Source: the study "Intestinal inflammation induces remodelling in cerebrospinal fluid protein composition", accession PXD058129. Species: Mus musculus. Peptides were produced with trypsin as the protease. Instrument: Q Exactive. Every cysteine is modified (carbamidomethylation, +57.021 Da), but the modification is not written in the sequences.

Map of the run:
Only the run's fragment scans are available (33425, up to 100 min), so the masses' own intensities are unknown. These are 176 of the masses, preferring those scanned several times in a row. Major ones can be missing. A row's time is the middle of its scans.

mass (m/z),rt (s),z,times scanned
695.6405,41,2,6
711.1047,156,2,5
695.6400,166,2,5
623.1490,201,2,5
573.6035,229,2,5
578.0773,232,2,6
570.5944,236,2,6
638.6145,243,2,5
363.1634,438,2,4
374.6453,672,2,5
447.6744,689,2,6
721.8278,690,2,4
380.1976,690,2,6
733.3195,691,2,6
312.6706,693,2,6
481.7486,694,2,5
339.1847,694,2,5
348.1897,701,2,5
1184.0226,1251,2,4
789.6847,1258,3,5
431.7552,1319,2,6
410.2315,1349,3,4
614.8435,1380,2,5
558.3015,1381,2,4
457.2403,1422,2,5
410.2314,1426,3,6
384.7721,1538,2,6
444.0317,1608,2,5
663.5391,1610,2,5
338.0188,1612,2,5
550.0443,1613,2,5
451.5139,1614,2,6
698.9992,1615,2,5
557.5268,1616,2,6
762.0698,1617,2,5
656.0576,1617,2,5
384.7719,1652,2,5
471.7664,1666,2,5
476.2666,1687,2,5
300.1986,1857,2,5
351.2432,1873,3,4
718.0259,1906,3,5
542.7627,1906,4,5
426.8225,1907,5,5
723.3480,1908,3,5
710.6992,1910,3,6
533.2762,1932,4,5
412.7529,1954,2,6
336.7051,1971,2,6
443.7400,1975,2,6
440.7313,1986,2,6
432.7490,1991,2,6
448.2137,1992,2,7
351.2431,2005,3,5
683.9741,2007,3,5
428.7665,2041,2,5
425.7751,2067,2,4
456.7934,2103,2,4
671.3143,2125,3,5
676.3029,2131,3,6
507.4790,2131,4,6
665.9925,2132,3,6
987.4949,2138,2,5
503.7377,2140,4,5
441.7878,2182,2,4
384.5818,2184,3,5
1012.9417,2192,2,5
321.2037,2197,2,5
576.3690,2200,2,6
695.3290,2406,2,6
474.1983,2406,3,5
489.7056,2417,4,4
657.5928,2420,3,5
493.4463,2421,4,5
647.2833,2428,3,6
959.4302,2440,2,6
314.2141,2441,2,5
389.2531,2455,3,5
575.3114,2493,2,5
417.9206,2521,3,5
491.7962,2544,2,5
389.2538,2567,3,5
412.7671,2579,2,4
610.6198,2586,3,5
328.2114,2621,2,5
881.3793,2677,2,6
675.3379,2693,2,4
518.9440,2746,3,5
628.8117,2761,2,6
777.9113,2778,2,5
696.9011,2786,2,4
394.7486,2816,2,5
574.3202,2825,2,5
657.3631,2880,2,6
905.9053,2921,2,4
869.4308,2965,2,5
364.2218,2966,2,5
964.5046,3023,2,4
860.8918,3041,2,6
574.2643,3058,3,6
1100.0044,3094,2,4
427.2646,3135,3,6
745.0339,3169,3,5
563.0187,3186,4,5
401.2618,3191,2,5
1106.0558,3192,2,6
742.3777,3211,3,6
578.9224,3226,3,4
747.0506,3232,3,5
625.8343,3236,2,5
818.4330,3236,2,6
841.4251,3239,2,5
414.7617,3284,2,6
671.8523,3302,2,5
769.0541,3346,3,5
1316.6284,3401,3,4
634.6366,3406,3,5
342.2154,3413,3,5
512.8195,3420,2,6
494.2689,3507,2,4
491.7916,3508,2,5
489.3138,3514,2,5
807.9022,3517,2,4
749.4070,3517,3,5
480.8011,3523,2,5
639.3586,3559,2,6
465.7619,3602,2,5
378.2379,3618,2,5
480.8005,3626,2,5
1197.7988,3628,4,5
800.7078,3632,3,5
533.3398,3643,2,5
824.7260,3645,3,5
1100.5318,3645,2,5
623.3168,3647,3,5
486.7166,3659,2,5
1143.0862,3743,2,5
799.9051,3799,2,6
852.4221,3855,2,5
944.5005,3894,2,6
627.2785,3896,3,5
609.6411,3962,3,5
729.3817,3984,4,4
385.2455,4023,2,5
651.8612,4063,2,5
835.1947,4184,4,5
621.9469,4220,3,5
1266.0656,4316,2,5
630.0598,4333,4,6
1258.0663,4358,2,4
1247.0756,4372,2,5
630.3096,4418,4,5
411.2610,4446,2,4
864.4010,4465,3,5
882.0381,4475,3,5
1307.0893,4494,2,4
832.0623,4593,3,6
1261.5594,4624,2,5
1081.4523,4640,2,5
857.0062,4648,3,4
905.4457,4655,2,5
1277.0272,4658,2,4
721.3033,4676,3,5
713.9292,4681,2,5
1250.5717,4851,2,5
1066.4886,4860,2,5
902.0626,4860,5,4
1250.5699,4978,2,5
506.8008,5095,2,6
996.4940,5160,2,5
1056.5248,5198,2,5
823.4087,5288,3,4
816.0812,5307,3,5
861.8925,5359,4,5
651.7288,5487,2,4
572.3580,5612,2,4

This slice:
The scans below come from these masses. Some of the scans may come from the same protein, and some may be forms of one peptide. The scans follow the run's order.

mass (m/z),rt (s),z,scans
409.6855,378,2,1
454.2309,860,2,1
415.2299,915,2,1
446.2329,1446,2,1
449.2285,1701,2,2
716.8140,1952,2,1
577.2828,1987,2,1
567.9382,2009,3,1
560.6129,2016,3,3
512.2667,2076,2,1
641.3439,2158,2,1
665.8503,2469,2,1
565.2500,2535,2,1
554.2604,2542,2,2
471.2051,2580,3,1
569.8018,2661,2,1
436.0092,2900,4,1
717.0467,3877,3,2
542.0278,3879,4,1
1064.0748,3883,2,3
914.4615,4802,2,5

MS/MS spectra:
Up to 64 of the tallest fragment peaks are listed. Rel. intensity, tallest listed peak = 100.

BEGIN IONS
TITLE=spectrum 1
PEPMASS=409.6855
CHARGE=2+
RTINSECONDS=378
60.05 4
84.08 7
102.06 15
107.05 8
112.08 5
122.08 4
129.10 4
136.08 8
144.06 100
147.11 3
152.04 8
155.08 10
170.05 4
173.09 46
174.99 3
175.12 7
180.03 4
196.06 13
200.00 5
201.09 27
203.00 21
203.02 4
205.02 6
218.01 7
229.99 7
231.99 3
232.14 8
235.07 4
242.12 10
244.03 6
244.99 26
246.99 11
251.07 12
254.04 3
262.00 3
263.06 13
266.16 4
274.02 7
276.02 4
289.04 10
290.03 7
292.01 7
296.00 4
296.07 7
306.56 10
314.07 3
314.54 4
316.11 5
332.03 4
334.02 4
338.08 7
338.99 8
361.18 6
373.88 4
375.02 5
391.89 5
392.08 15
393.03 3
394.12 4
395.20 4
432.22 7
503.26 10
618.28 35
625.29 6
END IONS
Putative peptide: AEDAAEGR
Assignment confidence: secure, 99%
From: Mannosyl-oligosaccharide 1,2-alpha-mannosidase IA (Man1a1, P45700)
Labelled peaks:
102.06: imm. E
173.09: a2
175.12: y1
201.09: b2
232.14: y2
316.11: b3
361.18: y3
432.22: y4
503.26: y5
618.28: y6

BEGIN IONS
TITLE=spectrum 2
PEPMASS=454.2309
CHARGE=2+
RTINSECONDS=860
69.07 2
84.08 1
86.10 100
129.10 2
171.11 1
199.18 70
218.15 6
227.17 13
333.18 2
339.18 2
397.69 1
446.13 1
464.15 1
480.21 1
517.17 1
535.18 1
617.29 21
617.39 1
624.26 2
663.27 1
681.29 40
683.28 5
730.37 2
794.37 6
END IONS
Putative peptide: IIGGSM[+15.9949]DAK
Assignment confidence: secure, 99%
From: Haptoglobin (Hp, Q61646)
Labelled peaks:
84.08: imm. K-NH3
86.10: imm. L/I
129.10: y1-H2O
171.11: int. IG
199.18: a2
218.15: y2
227.17: b2
333.18: y3
397.69: y8(2+)
480.21: y4
617.29: y7-CH4SO
624.26: y6
663.27: y7-H2O
681.29: y7
730.37: y8-CH4SO
794.37: y8

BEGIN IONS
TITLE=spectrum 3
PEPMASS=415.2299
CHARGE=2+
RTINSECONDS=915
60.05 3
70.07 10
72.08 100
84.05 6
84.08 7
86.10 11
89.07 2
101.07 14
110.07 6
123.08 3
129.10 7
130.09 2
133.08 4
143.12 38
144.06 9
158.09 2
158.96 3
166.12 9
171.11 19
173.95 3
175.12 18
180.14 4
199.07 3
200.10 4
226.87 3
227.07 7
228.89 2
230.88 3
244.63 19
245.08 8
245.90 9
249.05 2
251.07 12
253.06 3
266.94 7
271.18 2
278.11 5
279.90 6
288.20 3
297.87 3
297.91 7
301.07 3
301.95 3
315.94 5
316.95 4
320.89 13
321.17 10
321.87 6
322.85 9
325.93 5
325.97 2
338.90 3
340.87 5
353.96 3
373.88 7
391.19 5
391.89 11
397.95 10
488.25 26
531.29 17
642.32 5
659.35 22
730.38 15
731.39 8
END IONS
Putative peptide: VAQDQLR
Assignment confidence: probable, 95%
From: Mannosyl-oligosaccharide 1,2-alpha-mannosidase IA (Man1a1, P45700)
Labelled peaks:
72.08: imm. V
84.05: imm. Q-NH3
86.10: imm. L/I
101.07: imm. Q
143.12: a2
158.09: y1-NH3
171.11: b2
175.12: y1
200.10: int. AQ
271.18: a3
288.20: y2
321.17: y5-H2O(2+)
531.29: y4
642.32: y5-NH3
659.35: y5
730.38: y6

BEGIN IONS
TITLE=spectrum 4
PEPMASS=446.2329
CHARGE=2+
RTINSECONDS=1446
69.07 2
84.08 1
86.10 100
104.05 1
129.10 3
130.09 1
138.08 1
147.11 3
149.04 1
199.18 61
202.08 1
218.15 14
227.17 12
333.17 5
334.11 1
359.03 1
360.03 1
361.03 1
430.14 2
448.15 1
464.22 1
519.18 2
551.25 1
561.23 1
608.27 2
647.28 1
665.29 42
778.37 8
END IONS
Compared with scan 2, the neutral mass is about 16.00 Da lighter. The peaks in common include that scan's b2, y2 and y3. Shifted by that mass: scan 2's y4 to 464.22, y6 to 608.27, y7 to 665.29, y8 to 778.37.
Putative peptide: IIGGSMDAK
Assignment confidence: secure, 99%
From: Haptoglobin (Hp, Q61646)
Labelled peaks:
84.08: imm. K-NH3
86.10: imm. L/I
104.05: imm. M
129.10: y1-H2O
130.09: y1-NH3
147.11: y1
199.18: a2
202.08: int. GGS
218.15: y2
227.17: b2
333.17: y3
334.11: int. SMD
464.22: y4
551.25: y5
608.27: y6
647.28: y7-H2O
665.29: y7
778.37: y8

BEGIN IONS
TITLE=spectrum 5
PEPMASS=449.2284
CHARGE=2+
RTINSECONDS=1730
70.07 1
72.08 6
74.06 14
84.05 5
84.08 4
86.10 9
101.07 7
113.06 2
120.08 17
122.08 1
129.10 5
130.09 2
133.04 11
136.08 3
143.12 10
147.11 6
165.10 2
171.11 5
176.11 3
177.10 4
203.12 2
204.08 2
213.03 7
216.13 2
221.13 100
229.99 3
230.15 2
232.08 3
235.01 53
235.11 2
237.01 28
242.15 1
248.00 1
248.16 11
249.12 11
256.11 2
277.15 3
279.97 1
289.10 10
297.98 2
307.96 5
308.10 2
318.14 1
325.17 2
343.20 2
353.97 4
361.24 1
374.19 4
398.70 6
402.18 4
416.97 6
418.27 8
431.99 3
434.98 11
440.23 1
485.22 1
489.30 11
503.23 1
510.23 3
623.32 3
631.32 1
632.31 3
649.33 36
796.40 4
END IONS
Putative peptide: TFCAGLTK
Assignment confidence: secure, 99%
From: Haptoglobin (Hp, Q61646)
Labelled peaks:
74.06: a1
84.08: imm. K-NH3
86.10: imm. L/I
120.08: imm. F
129.10: y1-H2O
130.09: y1-NH3
133.04: imm. C(cam)
143.12: int. GL-CO
147.11: y1
171.11: int. GL
204.08: int. CA-CO
221.13: a2
230.15: y2-H2O
232.08: int. CA
242.15: int. AGL
248.16: y2
249.12: b2
289.10: int. CAG
308.10: int. FC
325.17: y6(2+)
343.20: int. AGLT
361.24: y3
398.70: y7(2+)
402.18: int. CAGL
418.27: y4
489.30: y5
631.32: y6-H2O
632.31: y6-NH3
649.33: y6
796.40: y7

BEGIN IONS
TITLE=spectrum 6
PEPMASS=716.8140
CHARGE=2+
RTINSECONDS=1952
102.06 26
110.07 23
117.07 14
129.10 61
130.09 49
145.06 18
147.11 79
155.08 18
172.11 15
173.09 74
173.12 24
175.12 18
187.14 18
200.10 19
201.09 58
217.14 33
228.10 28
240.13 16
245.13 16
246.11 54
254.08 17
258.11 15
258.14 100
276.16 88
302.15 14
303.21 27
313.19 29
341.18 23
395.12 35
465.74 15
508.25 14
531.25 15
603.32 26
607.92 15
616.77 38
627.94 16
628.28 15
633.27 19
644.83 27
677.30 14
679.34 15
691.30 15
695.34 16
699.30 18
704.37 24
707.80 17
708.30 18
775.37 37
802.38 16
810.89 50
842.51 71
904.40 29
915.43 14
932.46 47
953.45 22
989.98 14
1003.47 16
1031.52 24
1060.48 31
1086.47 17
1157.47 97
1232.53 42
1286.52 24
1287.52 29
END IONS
Putative peptide: AEGDGVYTLNDEK + a sodium ion in place of a proton (+21.982 Da) (site open)
Assignment confidence: probable, 90%
From: Haptoglobin (Hp, Q61646)
Labelled peaks:
102.06: imm. E
129.10: y1-H2O
130.09: y1-NH3
147.11: y1
173.09: a2
201.09: b2
258.11: b3
258.14: y2-H2O
276.16: y2
616.77: y11(2+)
707.80: precursor-H2O(2+)
708.30: precursor-NH3(2+)
904.40: y7
1003.47: y8
1060.48: y9
1157.47: b11
1232.53: y11
1286.52: b12
1287.52: b12 isotope

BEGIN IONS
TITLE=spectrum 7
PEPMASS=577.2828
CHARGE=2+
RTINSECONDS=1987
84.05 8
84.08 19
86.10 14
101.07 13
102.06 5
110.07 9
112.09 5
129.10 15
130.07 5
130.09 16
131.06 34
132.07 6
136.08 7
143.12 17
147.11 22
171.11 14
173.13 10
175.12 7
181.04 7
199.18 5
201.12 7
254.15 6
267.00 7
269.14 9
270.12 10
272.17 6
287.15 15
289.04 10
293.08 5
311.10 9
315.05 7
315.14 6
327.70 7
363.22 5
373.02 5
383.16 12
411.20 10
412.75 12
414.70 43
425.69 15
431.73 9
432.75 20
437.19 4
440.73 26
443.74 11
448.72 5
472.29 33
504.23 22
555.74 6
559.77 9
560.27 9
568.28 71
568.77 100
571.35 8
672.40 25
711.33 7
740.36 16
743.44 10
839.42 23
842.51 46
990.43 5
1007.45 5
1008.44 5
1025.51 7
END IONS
Putative peptide: QWVNTVAGEK plus a sodium ion in place of a proton (+21.982 Da), site not determined
Assignment confidence: uncertain, 40%
From: Haptoglobin (Hp, Q61646), if the peptide is right
Labelled peaks:
84.05: imm. Q-NH3
84.08: imm. K-NH3
101.07: a1
129.10: y1-H2O
130.09: y1-NH3
147.11: y1
287.15: a2
315.14: b2
568.28: precursor-H2O(2+)
568.77: precursor-NH3(2+)
740.36: y7
839.42: y8
990.43: b9-NH3
1007.45: b9
1008.44: b9 isotope
1025.51: y9

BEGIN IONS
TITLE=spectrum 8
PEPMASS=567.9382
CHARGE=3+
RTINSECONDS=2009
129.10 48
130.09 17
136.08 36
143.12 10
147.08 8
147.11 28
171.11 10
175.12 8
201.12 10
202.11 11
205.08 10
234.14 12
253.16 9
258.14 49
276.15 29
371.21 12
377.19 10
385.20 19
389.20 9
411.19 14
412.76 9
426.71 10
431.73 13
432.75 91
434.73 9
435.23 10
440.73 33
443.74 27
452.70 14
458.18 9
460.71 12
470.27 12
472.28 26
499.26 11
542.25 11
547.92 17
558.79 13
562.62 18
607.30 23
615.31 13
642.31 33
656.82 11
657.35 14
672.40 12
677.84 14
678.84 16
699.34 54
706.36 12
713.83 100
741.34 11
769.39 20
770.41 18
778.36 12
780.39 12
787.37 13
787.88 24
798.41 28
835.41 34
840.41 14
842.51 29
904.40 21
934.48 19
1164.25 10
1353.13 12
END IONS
Compared with scan 6, this peptide measures about 269.18 Da heavier. Shared peaks include that scan's y1, y2 and y7. Shifted by that mass: that scan's b2 to 470.27 (b4 here).
Putative peptide: LRAEGDGVYTLNDEK with a sodium ion in place of a proton (+21.982 Da) (unlocalised)
Assignment confidence: probable, 90%
From: Haptoglobin (Hp, Q61646)
Labelled peaks:
129.10: y1-H2O
130.09: y1-NH3
136.08: imm. Y
147.11: y1
253.16: b2-NH3
258.14: y2-H2O
276.15: y2
452.70: y7(2+)
470.27: b4
642.31: b6
699.34: b7
713.83: b13(2+)
741.34: y6
770.41: a8
778.36: b14(2+)
780.39: b8-H2O
798.41: b8
904.40: y7

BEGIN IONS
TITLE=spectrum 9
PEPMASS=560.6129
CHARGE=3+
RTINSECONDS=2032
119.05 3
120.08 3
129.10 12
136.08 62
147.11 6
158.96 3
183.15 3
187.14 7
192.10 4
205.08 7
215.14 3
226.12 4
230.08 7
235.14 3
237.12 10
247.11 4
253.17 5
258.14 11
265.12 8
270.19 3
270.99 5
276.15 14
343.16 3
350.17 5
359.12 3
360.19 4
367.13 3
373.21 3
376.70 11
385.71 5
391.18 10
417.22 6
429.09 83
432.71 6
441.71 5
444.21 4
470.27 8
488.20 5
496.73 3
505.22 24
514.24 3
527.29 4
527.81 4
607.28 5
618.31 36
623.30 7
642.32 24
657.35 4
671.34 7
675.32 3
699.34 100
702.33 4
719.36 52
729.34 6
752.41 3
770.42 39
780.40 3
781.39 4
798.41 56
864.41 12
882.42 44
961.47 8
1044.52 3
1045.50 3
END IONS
Against scan 8, this peptide measures about 21.98 Da lighter. Recurring here: scan 8's b4, b6, b7, b8, y1 and y2. Shifted by that mass, divided by the ion's charge: scan 8's y6 to 719.36, y7 to 882.42, y7(2+) to 441.71.
Putative peptide: LRAEGDGVYTLNDEK
Assignment confidence: secure, 99%
From: Haptoglobin (Hp, Q61646)
Labelled peaks:
129.10: y1-H2O
136.08: imm. Y
147.11: y1
187.14: int. TL-CO
215.14: int. TL
230.08: int. ND
237.12: int. YT-CO
247.11: int. YT-H2O
253.17: b2-NH3
258.14: y2-H2O
265.12: int. YT
270.19: b2
276.15: y2
343.16: int. LND
350.17: b7(2+)
359.12: int. NDE
360.19: y6(2+)
391.18: y3
432.71: y7-H2O(2+)
441.71: y7(2+)
444.21: int. TLND
470.27: b4
488.20: y4-NH3
505.22: y4
527.29: b5
618.31: y5
642.32: b6
671.34: a7
699.34: b7
702.33: y6-NH3
719.36: y6
770.42: a8
780.40: b8-H2O
798.41: b8
864.41: y7-H2O
882.42: y7
961.47: b9
1045.50: b10-NH3

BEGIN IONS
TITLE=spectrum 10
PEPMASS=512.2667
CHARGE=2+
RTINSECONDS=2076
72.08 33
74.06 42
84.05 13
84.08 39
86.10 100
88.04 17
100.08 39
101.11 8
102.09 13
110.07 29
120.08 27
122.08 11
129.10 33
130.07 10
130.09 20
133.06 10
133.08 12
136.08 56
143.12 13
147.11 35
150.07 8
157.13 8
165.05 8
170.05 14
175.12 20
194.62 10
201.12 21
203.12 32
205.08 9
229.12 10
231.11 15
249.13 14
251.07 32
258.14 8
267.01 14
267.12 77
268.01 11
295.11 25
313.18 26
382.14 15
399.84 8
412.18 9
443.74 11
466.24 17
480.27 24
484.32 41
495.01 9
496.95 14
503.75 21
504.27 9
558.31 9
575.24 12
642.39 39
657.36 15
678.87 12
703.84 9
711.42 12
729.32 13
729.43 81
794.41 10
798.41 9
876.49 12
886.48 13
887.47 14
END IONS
Putative peptide: M[+15.9949]FSGTPVIR
Assignment confidence: secure, 98%
From: Growth arrest-specific protein 6 (Gas6, Q61592)
Labelled peaks:
72.08: imm. V
74.06: imm. T
86.10: imm. L/I
120.08: imm. F
175.12: y1
231.11: b2-CH4SO
267.12: a2
295.11: b2
382.14: b3
480.27: precursor-CH4SO(2+)
484.32: y4
503.75: precursor-NH3(2+)
642.39: y6
711.42: y7-H2O
729.43: y7
876.49: y8

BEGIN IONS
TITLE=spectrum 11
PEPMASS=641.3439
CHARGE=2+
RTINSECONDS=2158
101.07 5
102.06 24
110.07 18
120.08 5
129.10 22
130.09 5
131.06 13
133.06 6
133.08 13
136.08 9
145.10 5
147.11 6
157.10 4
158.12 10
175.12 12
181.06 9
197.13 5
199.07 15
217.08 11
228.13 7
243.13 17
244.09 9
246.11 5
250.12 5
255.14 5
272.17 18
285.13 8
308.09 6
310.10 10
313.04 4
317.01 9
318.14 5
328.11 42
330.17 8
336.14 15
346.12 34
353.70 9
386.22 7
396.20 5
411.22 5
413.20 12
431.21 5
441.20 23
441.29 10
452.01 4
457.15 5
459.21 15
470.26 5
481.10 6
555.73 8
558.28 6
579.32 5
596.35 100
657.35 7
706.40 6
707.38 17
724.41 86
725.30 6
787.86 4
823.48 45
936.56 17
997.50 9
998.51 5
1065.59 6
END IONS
Putative peptide: ESELVQPINPR
Assignment confidence: secure, 99%
From: Growth arrest-specific protein 6 (Gas6, Q61592)
Labelled peaks:
101.07: imm. Q
102.06: a1
175.12: y1
199.07: b2-H2O
217.08: b2
228.13: int. VQ
243.13: int. EL
255.14: y2-NH3
272.17: y2
328.11: b3-H2O
330.17: int. SEL
346.12: b3
386.22: y3
431.21: a4
441.20: b4-H2O
459.21: b4
470.26: int. ELVQ
558.28: b5
579.32: y5-NH3
596.35: y5
707.38: y6-NH3
724.41: y6
823.48: y7
936.56: y8

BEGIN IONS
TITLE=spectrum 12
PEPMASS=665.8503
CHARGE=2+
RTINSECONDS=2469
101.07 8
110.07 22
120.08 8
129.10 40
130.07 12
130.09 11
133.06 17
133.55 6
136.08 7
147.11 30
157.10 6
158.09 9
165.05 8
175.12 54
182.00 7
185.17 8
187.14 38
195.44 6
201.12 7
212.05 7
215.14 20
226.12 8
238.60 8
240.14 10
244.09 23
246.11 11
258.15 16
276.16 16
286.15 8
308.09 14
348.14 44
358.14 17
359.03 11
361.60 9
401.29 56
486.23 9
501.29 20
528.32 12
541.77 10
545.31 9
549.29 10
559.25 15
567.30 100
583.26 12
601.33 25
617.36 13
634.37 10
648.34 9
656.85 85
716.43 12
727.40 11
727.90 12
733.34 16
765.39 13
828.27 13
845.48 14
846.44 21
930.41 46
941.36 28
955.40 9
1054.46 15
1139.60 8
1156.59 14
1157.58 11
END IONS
Putative peptide: EAEREVTDLLR
Assignment confidence: probable, 95%
From: Laminin subunit gamma-1 (Lamc1, P02468)
Labelled peaks:
158.09: y1-NH3
175.12: y1
401.29: y3
486.23: b4
501.29: y8(2+)
601.33: y10(2+)
617.36: y5
656.85: precursor-H2O(2+)
716.43: y6
845.48: y7
930.41: b8
1156.59: b10

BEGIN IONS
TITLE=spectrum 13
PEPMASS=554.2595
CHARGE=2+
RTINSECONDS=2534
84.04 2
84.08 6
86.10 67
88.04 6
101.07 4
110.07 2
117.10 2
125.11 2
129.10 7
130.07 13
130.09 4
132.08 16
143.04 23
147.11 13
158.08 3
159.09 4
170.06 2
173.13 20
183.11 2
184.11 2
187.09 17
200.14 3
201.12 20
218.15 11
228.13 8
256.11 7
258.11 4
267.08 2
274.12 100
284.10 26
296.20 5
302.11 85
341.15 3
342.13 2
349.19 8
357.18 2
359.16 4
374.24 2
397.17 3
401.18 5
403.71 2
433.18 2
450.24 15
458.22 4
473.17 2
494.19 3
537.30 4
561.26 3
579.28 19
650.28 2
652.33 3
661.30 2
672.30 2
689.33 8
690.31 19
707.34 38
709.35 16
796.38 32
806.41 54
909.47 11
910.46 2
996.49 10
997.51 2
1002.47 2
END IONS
Putative peptide: DWVQETMAK
Assignment confidence: secure, 99%
From: Haptoglobin (Hp, Q61646)
Labelled peaks:
84.04: imm. E-H2O
84.08: imm. K-NH3
88.04: a1
101.07: imm. Q
129.10: y1-H2O
130.09: y1-NH3
147.11: y1
159.09: imm. W
200.14: y2-H2O
201.12: y2-NH3
218.15: y2
228.13: int. VQ
258.11: int. QE
274.12: a2
284.10: b2-H2O
302.11: b2
341.15: int. QET-H2O
349.19: y3
357.18: int. VQE
359.16: int. QET
401.18: b3
403.71: y7(2+)
433.18: int. ETMA
450.24: y4
458.22: int. VQET
579.28: y5
689.33: y6-H2O
690.31: y6-NH3
707.34: y6
806.41: y7

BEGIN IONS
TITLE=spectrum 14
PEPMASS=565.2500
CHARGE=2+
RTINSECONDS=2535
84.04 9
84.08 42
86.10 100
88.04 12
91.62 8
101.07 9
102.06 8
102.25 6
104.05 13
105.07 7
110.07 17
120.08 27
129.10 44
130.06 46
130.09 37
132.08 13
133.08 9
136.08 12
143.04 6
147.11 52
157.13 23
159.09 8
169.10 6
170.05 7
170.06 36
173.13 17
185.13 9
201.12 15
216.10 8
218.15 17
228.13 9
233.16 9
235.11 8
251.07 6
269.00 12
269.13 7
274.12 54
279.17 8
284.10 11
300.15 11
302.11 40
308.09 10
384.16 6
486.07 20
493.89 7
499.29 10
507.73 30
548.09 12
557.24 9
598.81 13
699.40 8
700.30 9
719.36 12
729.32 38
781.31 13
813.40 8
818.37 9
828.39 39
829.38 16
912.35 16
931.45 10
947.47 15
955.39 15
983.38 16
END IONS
Relative to scan 13, the neutral mass is about 21.98 Da heavier. Shared peaks include scan 13's b2, y1 and y2. Shifted by that mass: that scan's y6 to 729.32, y7 to 828.39.
Putative peptide: DWVQETMAK and a sodium ion in place of a proton (+21.982 Da), position not fixed by the fragments
Assignment confidence: probable, 90%
From: Haptoglobin (Hp, Q61646)
Labelled peaks:
84.04: imm. Q-NH3
84.08: imm. K-NH3
88.04: a1
101.07: imm. Q
104.05: imm. M
129.10: y1-H2O
130.09: y1-NH3
147.11: y1
159.09: imm. W
201.12: y2-NH3
218.15: y2
274.12: a2
284.10: b2-H2O
302.11: b2
507.73: y8(2+)
729.32: y6
781.31: b6
828.39: y7
912.35: b7
955.39: a8
983.38: b8

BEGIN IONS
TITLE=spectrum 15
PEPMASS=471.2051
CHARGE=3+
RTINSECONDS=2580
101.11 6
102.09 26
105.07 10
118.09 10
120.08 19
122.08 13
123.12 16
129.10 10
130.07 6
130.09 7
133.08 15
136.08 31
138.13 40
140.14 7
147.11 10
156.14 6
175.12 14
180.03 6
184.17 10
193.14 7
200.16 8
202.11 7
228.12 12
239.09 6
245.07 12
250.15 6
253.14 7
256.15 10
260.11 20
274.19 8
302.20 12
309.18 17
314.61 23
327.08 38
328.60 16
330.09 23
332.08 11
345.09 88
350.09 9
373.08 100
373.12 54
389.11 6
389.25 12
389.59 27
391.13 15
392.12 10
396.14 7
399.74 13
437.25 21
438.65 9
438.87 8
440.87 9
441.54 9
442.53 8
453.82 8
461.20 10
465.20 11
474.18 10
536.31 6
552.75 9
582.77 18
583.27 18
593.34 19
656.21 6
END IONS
Putative peptide: SCAVAEYGVYVR with a calcium ion in place of two protons (+37.947 Da); the site is not settled
Assignment confidence: uncertain, 40%
From: Haptoglobin (Hp, Q61646), if the peptide is right
Labelled peaks:
136.08: imm. Y
175.12: y1
274.19: y2
437.25: y3
465.20: precursor-H2O(3+)
536.31: y4
582.77: y10(2+)
583.27: y10(2+) isotope
593.34: y5
656.21: b6

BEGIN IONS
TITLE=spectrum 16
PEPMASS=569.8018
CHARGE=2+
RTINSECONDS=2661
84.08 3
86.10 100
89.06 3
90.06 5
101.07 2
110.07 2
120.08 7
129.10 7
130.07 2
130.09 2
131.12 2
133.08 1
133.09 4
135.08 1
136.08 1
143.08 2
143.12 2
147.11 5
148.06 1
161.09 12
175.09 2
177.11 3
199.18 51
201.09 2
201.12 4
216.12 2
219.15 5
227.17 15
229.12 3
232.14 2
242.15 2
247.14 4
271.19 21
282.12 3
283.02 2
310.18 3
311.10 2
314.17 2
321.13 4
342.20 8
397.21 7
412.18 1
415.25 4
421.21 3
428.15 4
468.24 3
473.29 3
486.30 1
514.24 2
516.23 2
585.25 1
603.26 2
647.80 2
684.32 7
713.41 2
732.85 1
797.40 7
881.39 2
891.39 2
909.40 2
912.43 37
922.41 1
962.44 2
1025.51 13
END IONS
Putative peptide: ILDLDTASYK
Assignment confidence: secure, 99%
From: Growth arrest-specific protein 6 (Gas6, Q61592)
Labelled peaks:
84.08: imm. K-NH3
86.10: imm. L/I
129.10: y1-H2O
130.09: y1-NH3
136.08: imm. Y
147.11: y1
199.18: a2
201.12: int. LD-CO
227.17: b2
229.12: int. LD
310.18: y2
342.20: b3
397.21: y3
468.24: y4
684.32: y6
797.40: y7
912.43: y8
1025.51: y9

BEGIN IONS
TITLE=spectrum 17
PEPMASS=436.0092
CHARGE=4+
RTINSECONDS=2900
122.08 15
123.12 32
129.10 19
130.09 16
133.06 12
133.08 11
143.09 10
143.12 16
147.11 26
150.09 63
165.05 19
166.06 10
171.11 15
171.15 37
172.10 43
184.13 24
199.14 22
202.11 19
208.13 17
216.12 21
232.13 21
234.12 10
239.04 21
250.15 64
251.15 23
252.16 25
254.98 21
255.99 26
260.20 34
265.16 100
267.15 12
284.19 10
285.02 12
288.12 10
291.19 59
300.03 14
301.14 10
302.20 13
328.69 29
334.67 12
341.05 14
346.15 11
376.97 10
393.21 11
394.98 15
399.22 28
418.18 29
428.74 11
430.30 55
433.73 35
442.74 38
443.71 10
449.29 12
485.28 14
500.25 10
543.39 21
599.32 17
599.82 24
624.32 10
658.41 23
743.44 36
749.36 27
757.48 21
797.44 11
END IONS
Putative peptide: VVLHPNHSVVDIGLIK at M+1
Assignment confidence: secure, 99%
From: Haptoglobin (Hp, Q61646)
Labelled peaks:
129.10: y1-H2O
130.09: y1-NH3
147.11: y1
171.15: a2
199.14: b2
260.20: y2
399.22: b7(2+)
430.30: y4
433.73: b8-H2O(2+)
442.74: b8(2+)
449.29: b4
543.39: y5
599.32: b11(2+)
599.82: b11(2+) isotope
658.41: y6
757.48: y7
797.44: b7

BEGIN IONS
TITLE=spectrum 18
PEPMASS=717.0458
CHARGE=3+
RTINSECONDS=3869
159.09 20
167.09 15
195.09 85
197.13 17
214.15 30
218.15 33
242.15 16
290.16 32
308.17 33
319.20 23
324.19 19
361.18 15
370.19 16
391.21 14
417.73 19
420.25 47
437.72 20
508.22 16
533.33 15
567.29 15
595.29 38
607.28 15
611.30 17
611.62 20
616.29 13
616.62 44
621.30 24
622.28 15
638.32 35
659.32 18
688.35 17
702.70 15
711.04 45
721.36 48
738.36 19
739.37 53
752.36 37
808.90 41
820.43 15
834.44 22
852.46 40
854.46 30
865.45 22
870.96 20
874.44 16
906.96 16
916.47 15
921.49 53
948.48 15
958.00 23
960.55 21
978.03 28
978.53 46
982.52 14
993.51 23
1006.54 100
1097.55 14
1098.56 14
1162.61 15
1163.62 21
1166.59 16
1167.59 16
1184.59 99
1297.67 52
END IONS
Putative peptide: HGLTTGATLISDQWLLTTAK + a sodium ion in place of a proton (+21.982 Da) (site open)
Assignment confidence: probable, 90%
From: Haptoglobin (Hp, Q61646)
Labelled peaks:
159.09: imm. W
167.09: a2
195.09: b2
218.15: y2
290.16: b3-H2O
308.17: b3
319.20: y3
361.18: b8-H2O(2+)
370.19: b8(2+)
391.21: b4-H2O
417.73: b9-H2O(2+)
420.25: y4
533.33: y5
567.29: b6
595.29: b12(2+)
638.32: b7
659.32: b13(2+)
711.04: precursor-H2O(3+)
721.36: b8-H2O
739.37: b8
752.36: b14(2+)
808.90: b15(2+)
820.43: y15(2+)
834.44: b9-H2O
852.46: b9
865.45: b16(2+)
870.96: y16(2+)
906.96: b17-H2O(2+)
921.49: y17(2+)
960.55: y8
978.03: y18(2+)
978.53: y18(2+) isotope
1006.54: y19(2+)
1097.55: y9
1098.56: y9 isotope
1166.59: y10-H2O
1167.59: y10-H2O isotope
1184.59: y10
1297.67: y11

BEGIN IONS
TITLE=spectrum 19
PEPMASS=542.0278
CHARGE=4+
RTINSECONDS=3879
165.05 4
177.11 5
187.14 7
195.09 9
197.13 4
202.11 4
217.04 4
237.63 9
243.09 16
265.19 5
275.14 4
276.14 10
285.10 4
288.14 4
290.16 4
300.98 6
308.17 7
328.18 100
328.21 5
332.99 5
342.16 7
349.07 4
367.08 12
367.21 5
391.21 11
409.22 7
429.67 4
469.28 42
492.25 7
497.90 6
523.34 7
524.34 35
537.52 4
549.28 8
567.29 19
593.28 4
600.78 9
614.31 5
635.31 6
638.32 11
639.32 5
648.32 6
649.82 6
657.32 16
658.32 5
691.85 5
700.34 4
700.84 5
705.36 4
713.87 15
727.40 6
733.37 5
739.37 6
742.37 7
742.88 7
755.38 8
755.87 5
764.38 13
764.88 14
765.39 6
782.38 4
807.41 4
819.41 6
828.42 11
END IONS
Putative peptide: HGLTTGATLISDQWLLTTAK with a calcium ion in place of two protons (+37.947 Da); the site is not settled
Assignment confidence: uncertain, 40%
From: Haptoglobin (Hp, Q61646), if the peptide is right
Labelled peaks:
195.09: b2
275.14: b6-H2O(2+)
290.16: b3-H2O
308.17: b3
391.21: b4-H2O
409.22: b4
492.25: b5-H2O
537.52: precursor-H2O(4+)
549.28: b6-H2O
567.29: b6
600.78: y10(2+)
638.32: b7
648.32: y11-H2O(2+)
657.32: y11(2+)
705.36: y12-NH3(2+)
713.87: y12(2+)
739.37: b8
755.38: y13-H2O(2+)
755.87: y13-NH3(2+)
819.41: y15-H2O(2+)
828.42: y15(2+)

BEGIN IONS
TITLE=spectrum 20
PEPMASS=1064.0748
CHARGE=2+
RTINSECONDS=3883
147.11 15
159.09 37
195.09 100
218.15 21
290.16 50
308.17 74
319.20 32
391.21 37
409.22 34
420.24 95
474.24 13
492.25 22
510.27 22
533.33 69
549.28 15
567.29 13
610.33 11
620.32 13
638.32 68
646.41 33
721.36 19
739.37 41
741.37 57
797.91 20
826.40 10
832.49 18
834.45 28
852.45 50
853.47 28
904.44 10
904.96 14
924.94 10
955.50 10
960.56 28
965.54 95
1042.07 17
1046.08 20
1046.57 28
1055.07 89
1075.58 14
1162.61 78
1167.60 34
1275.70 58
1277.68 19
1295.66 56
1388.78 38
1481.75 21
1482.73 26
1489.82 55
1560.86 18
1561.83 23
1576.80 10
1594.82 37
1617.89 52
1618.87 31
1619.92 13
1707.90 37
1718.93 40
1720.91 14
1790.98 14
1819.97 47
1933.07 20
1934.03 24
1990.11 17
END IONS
Against scan 18, the neutral mass is about 21.98 Da lighter. The peaks in common include scan 18's b7, b8, b9, y2, y3, y4, y5 and y8. Moved by the same mass, divided by the ion's charge: that scan's b14(2+) to 741.37, b15(2+) to 797.91, y9 to 1075.58, y10 to 1162.61, y11 to 1275.70.
Putative peptide: HGLTTGATLISDQWLLTTAK
Assignment confidence: secure, 98%
From: Haptoglobin (Hp, Q61646)
Labelled peaks:
147.11: y1
159.09: imm. W
195.09: b2
218.15: y2
290.16: b3-H2O
308.17: b3
319.20: y3
391.21: b4-H2O
409.22: b4
420.24: y4
492.25: b5-H2O
510.27: b5
533.33: y5
549.28: b6-H2O
567.29: b6
610.33: a7
620.32: b7-H2O
638.32: b7
646.41: y6
721.36: b8-H2O
739.37: b8
741.37: b14(2+)
797.91: b15(2+)
832.49: y7
834.45: b9-H2O
852.45: b9
955.50: b18(2+)
960.56: y8
965.54: b10
1055.07: precursor-H2O(2+)
1075.58: y9
1162.61: y10
1167.60: b12
1275.70: y11
1295.66: b13
1388.78: y12
1481.75: b14
1489.82: y13
1560.86: y14
1576.80: b15-H2O
1594.82: b15
1617.89: y15
1707.90: b16
1718.93: y16
1819.97: y17
1933.07: y18

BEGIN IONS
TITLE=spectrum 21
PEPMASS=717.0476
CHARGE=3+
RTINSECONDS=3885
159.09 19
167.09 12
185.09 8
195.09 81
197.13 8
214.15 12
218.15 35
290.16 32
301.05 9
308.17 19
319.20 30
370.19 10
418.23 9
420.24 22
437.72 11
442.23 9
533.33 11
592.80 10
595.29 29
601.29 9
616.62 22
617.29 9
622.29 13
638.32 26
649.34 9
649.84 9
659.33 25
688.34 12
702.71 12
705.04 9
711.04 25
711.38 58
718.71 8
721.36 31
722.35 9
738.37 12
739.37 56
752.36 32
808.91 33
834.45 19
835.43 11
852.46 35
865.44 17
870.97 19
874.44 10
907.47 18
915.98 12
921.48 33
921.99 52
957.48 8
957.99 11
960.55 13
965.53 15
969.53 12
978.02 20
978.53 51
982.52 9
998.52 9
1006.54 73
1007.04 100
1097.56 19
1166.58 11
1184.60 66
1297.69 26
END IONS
The same precursor as scan 18 and at about the same time. Recurring here: that scan's y8, y9, y10, y11, y16(2+), y17(2+), y18(2+) and y19(2+).
Putative peptide: HGLTTGATLISDQWLLTTAK with a sodium ion in place of a proton (+21.982 Da); the site is not settled
Assignment confidence: probable, 90%
From: Haptoglobin (Hp, Q61646)
Labelled peaks:
159.09: imm. W
167.09: a2
195.09: b2
218.15: y2
290.16: b3-H2O
308.17: b3
319.20: y3
370.19: b8(2+)
420.24: y4
533.33: y5
592.80: y10(2+)
595.29: b12(2+)
638.32: b7
649.34: y11(2+)
659.33: b13(2+)
711.04: precursor-H2O(3+)
711.38: precursor-NH3(3+)
721.36: b8-H2O
739.37: b8
752.36: b14(2+)
808.91: b15(2+)
834.45: b9-H2O
852.46: b9
865.44: b16(2+)
870.97: y16(2+)
907.47: b17-NH3(2+)
915.98: b17(2+)
921.48: y17(2+)
921.99: y17(2+) isotope
957.48: b18-H2O(2+)
957.99: b18-NH3(2+)
960.55: y8
965.53: b10
969.53: y18-NH3(2+)
978.02: y18(2+)
1006.54: y19(2+)
1007.04: y19(2+) isotope
1097.56: y9
1166.58: y10-H2O
1184.60: y10
1297.69: y11

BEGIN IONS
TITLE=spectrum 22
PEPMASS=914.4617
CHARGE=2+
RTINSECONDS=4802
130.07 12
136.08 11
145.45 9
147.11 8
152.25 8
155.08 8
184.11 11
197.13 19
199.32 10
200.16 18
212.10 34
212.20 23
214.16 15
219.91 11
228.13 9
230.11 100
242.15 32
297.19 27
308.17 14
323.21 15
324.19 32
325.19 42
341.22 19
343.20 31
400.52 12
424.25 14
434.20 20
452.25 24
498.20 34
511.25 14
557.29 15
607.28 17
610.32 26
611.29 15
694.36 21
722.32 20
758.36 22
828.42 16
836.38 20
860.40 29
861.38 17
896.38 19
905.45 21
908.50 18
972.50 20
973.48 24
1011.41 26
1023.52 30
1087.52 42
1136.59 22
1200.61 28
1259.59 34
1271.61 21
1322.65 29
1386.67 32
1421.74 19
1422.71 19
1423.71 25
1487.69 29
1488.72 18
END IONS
Putative peptide: GATIVDALDTLFIM[+15.9949]GM[+15.9949]K
Assignment confidence: secure, 99%
From: Mannosyl-oligosaccharide 1,2-alpha-mannosidase IA (Man1a1, P45700)
Labelled peaks:
147.11: y1
212.10: b3-H2O
230.11: b3
325.19: b4-H2O
343.20: b4
424.25: b5-H2O
434.20: y4-CH4SO
498.20: y4
557.29: b6
610.32: b7-H2O
611.29: y5
694.36: y6-CH4SO
758.36: y6
905.45: precursor-H2O(2+)
972.50: y8
1023.52: y9-CH4SO
1087.52: y9
1200.61: y10
1386.67: y12
1421.74: y13-CH4SO

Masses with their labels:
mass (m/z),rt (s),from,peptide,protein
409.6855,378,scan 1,AEDAAEGR,Man1a1
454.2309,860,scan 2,IIGGSM[+15.9949]DAK,Hp
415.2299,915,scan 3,VAQDQLR,Man1a1
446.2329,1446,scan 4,IIGGSMDAK,Hp
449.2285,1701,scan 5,TFCAGLTK,Hp
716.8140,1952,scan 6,"AEGDGVYTLNDEK, carrying a sodium ion in place of a proton (+21.982 Da) at an undetermined site",Hp
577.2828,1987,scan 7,"QWVNTVAGEK and a sodium ion in place of a proton (+21.982 Da), position not fixed by the fragments (only a guess)","Hp, if the peptide is right"
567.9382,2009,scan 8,"LRAEGDGVYTLNDEK plus a sodium ion in place of a proton (+21.982 Da), site not determined",Hp
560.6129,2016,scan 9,LRAEGDGVYTLNDEK,Hp
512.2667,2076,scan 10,M[+15.9949]FSGTPVIR,Gas6
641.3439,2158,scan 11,ESELVQPINPR,Gas6
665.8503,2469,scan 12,EAEREVTDLLR,Lamc1
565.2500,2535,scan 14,DWVQETMAK with a sodium ion in place of a proton (+21.982 Da) (unlocalised),Hp
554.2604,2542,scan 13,DWVQETMAK,Hp
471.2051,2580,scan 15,"SCAVAEYGVYVR and a calcium ion in place of two protons (+37.947 Da), position not fixed by the fragments (only a guess)","Hp, if the peptide is right"
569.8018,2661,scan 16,ILDLDTASYK,Gas6
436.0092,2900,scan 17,VVLHPNHSVVDIGLIK at M+1,Hp
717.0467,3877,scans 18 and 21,HGLTTGATLISDQWLLTTAK with a sodium ion in place of a proton (+21.982 Da); the site is not settled,Hp
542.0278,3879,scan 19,"HGLTTGATLISDQWLLTTAK, carrying a calcium ion in place of two protons (+37.947 Da) at an undetermined site (only a guess)","Hp, if the peptide is right"
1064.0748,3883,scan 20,HGLTTGATLISDQWLLTTAK,Hp
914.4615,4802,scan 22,GATIVDALDTLFIM[+15.9949]GM[+15.9949]K,Man1a1

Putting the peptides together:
- Scans 1, 3 and 22: 3 peptides of Mannosyl-oligosaccharide 1,2-alpha-mannosidase IA (Man1a1, P45700). These scans cover residues 96-103, 159-165 and 240-256 of its 655 residues.
- Scans 2, 4, 5, 6, 8, 9, 13, 14, 17, 18, 20 and 21: 7 peptides of Haptoglobin (Hp, Q61646). These scans cover residues 58-72, 103-111, 124-143, 177-192, 279-286 and 338-346 of its 347 residues. Scans 7, 15 and 19 may belong here too.
- Scans 10, 11 and 16: 3 peptides of Growth arrest-specific protein 6 (Gas6, Q61592). These scans cover residues 297-305, 427-437 and 648-657 of its 674 residues.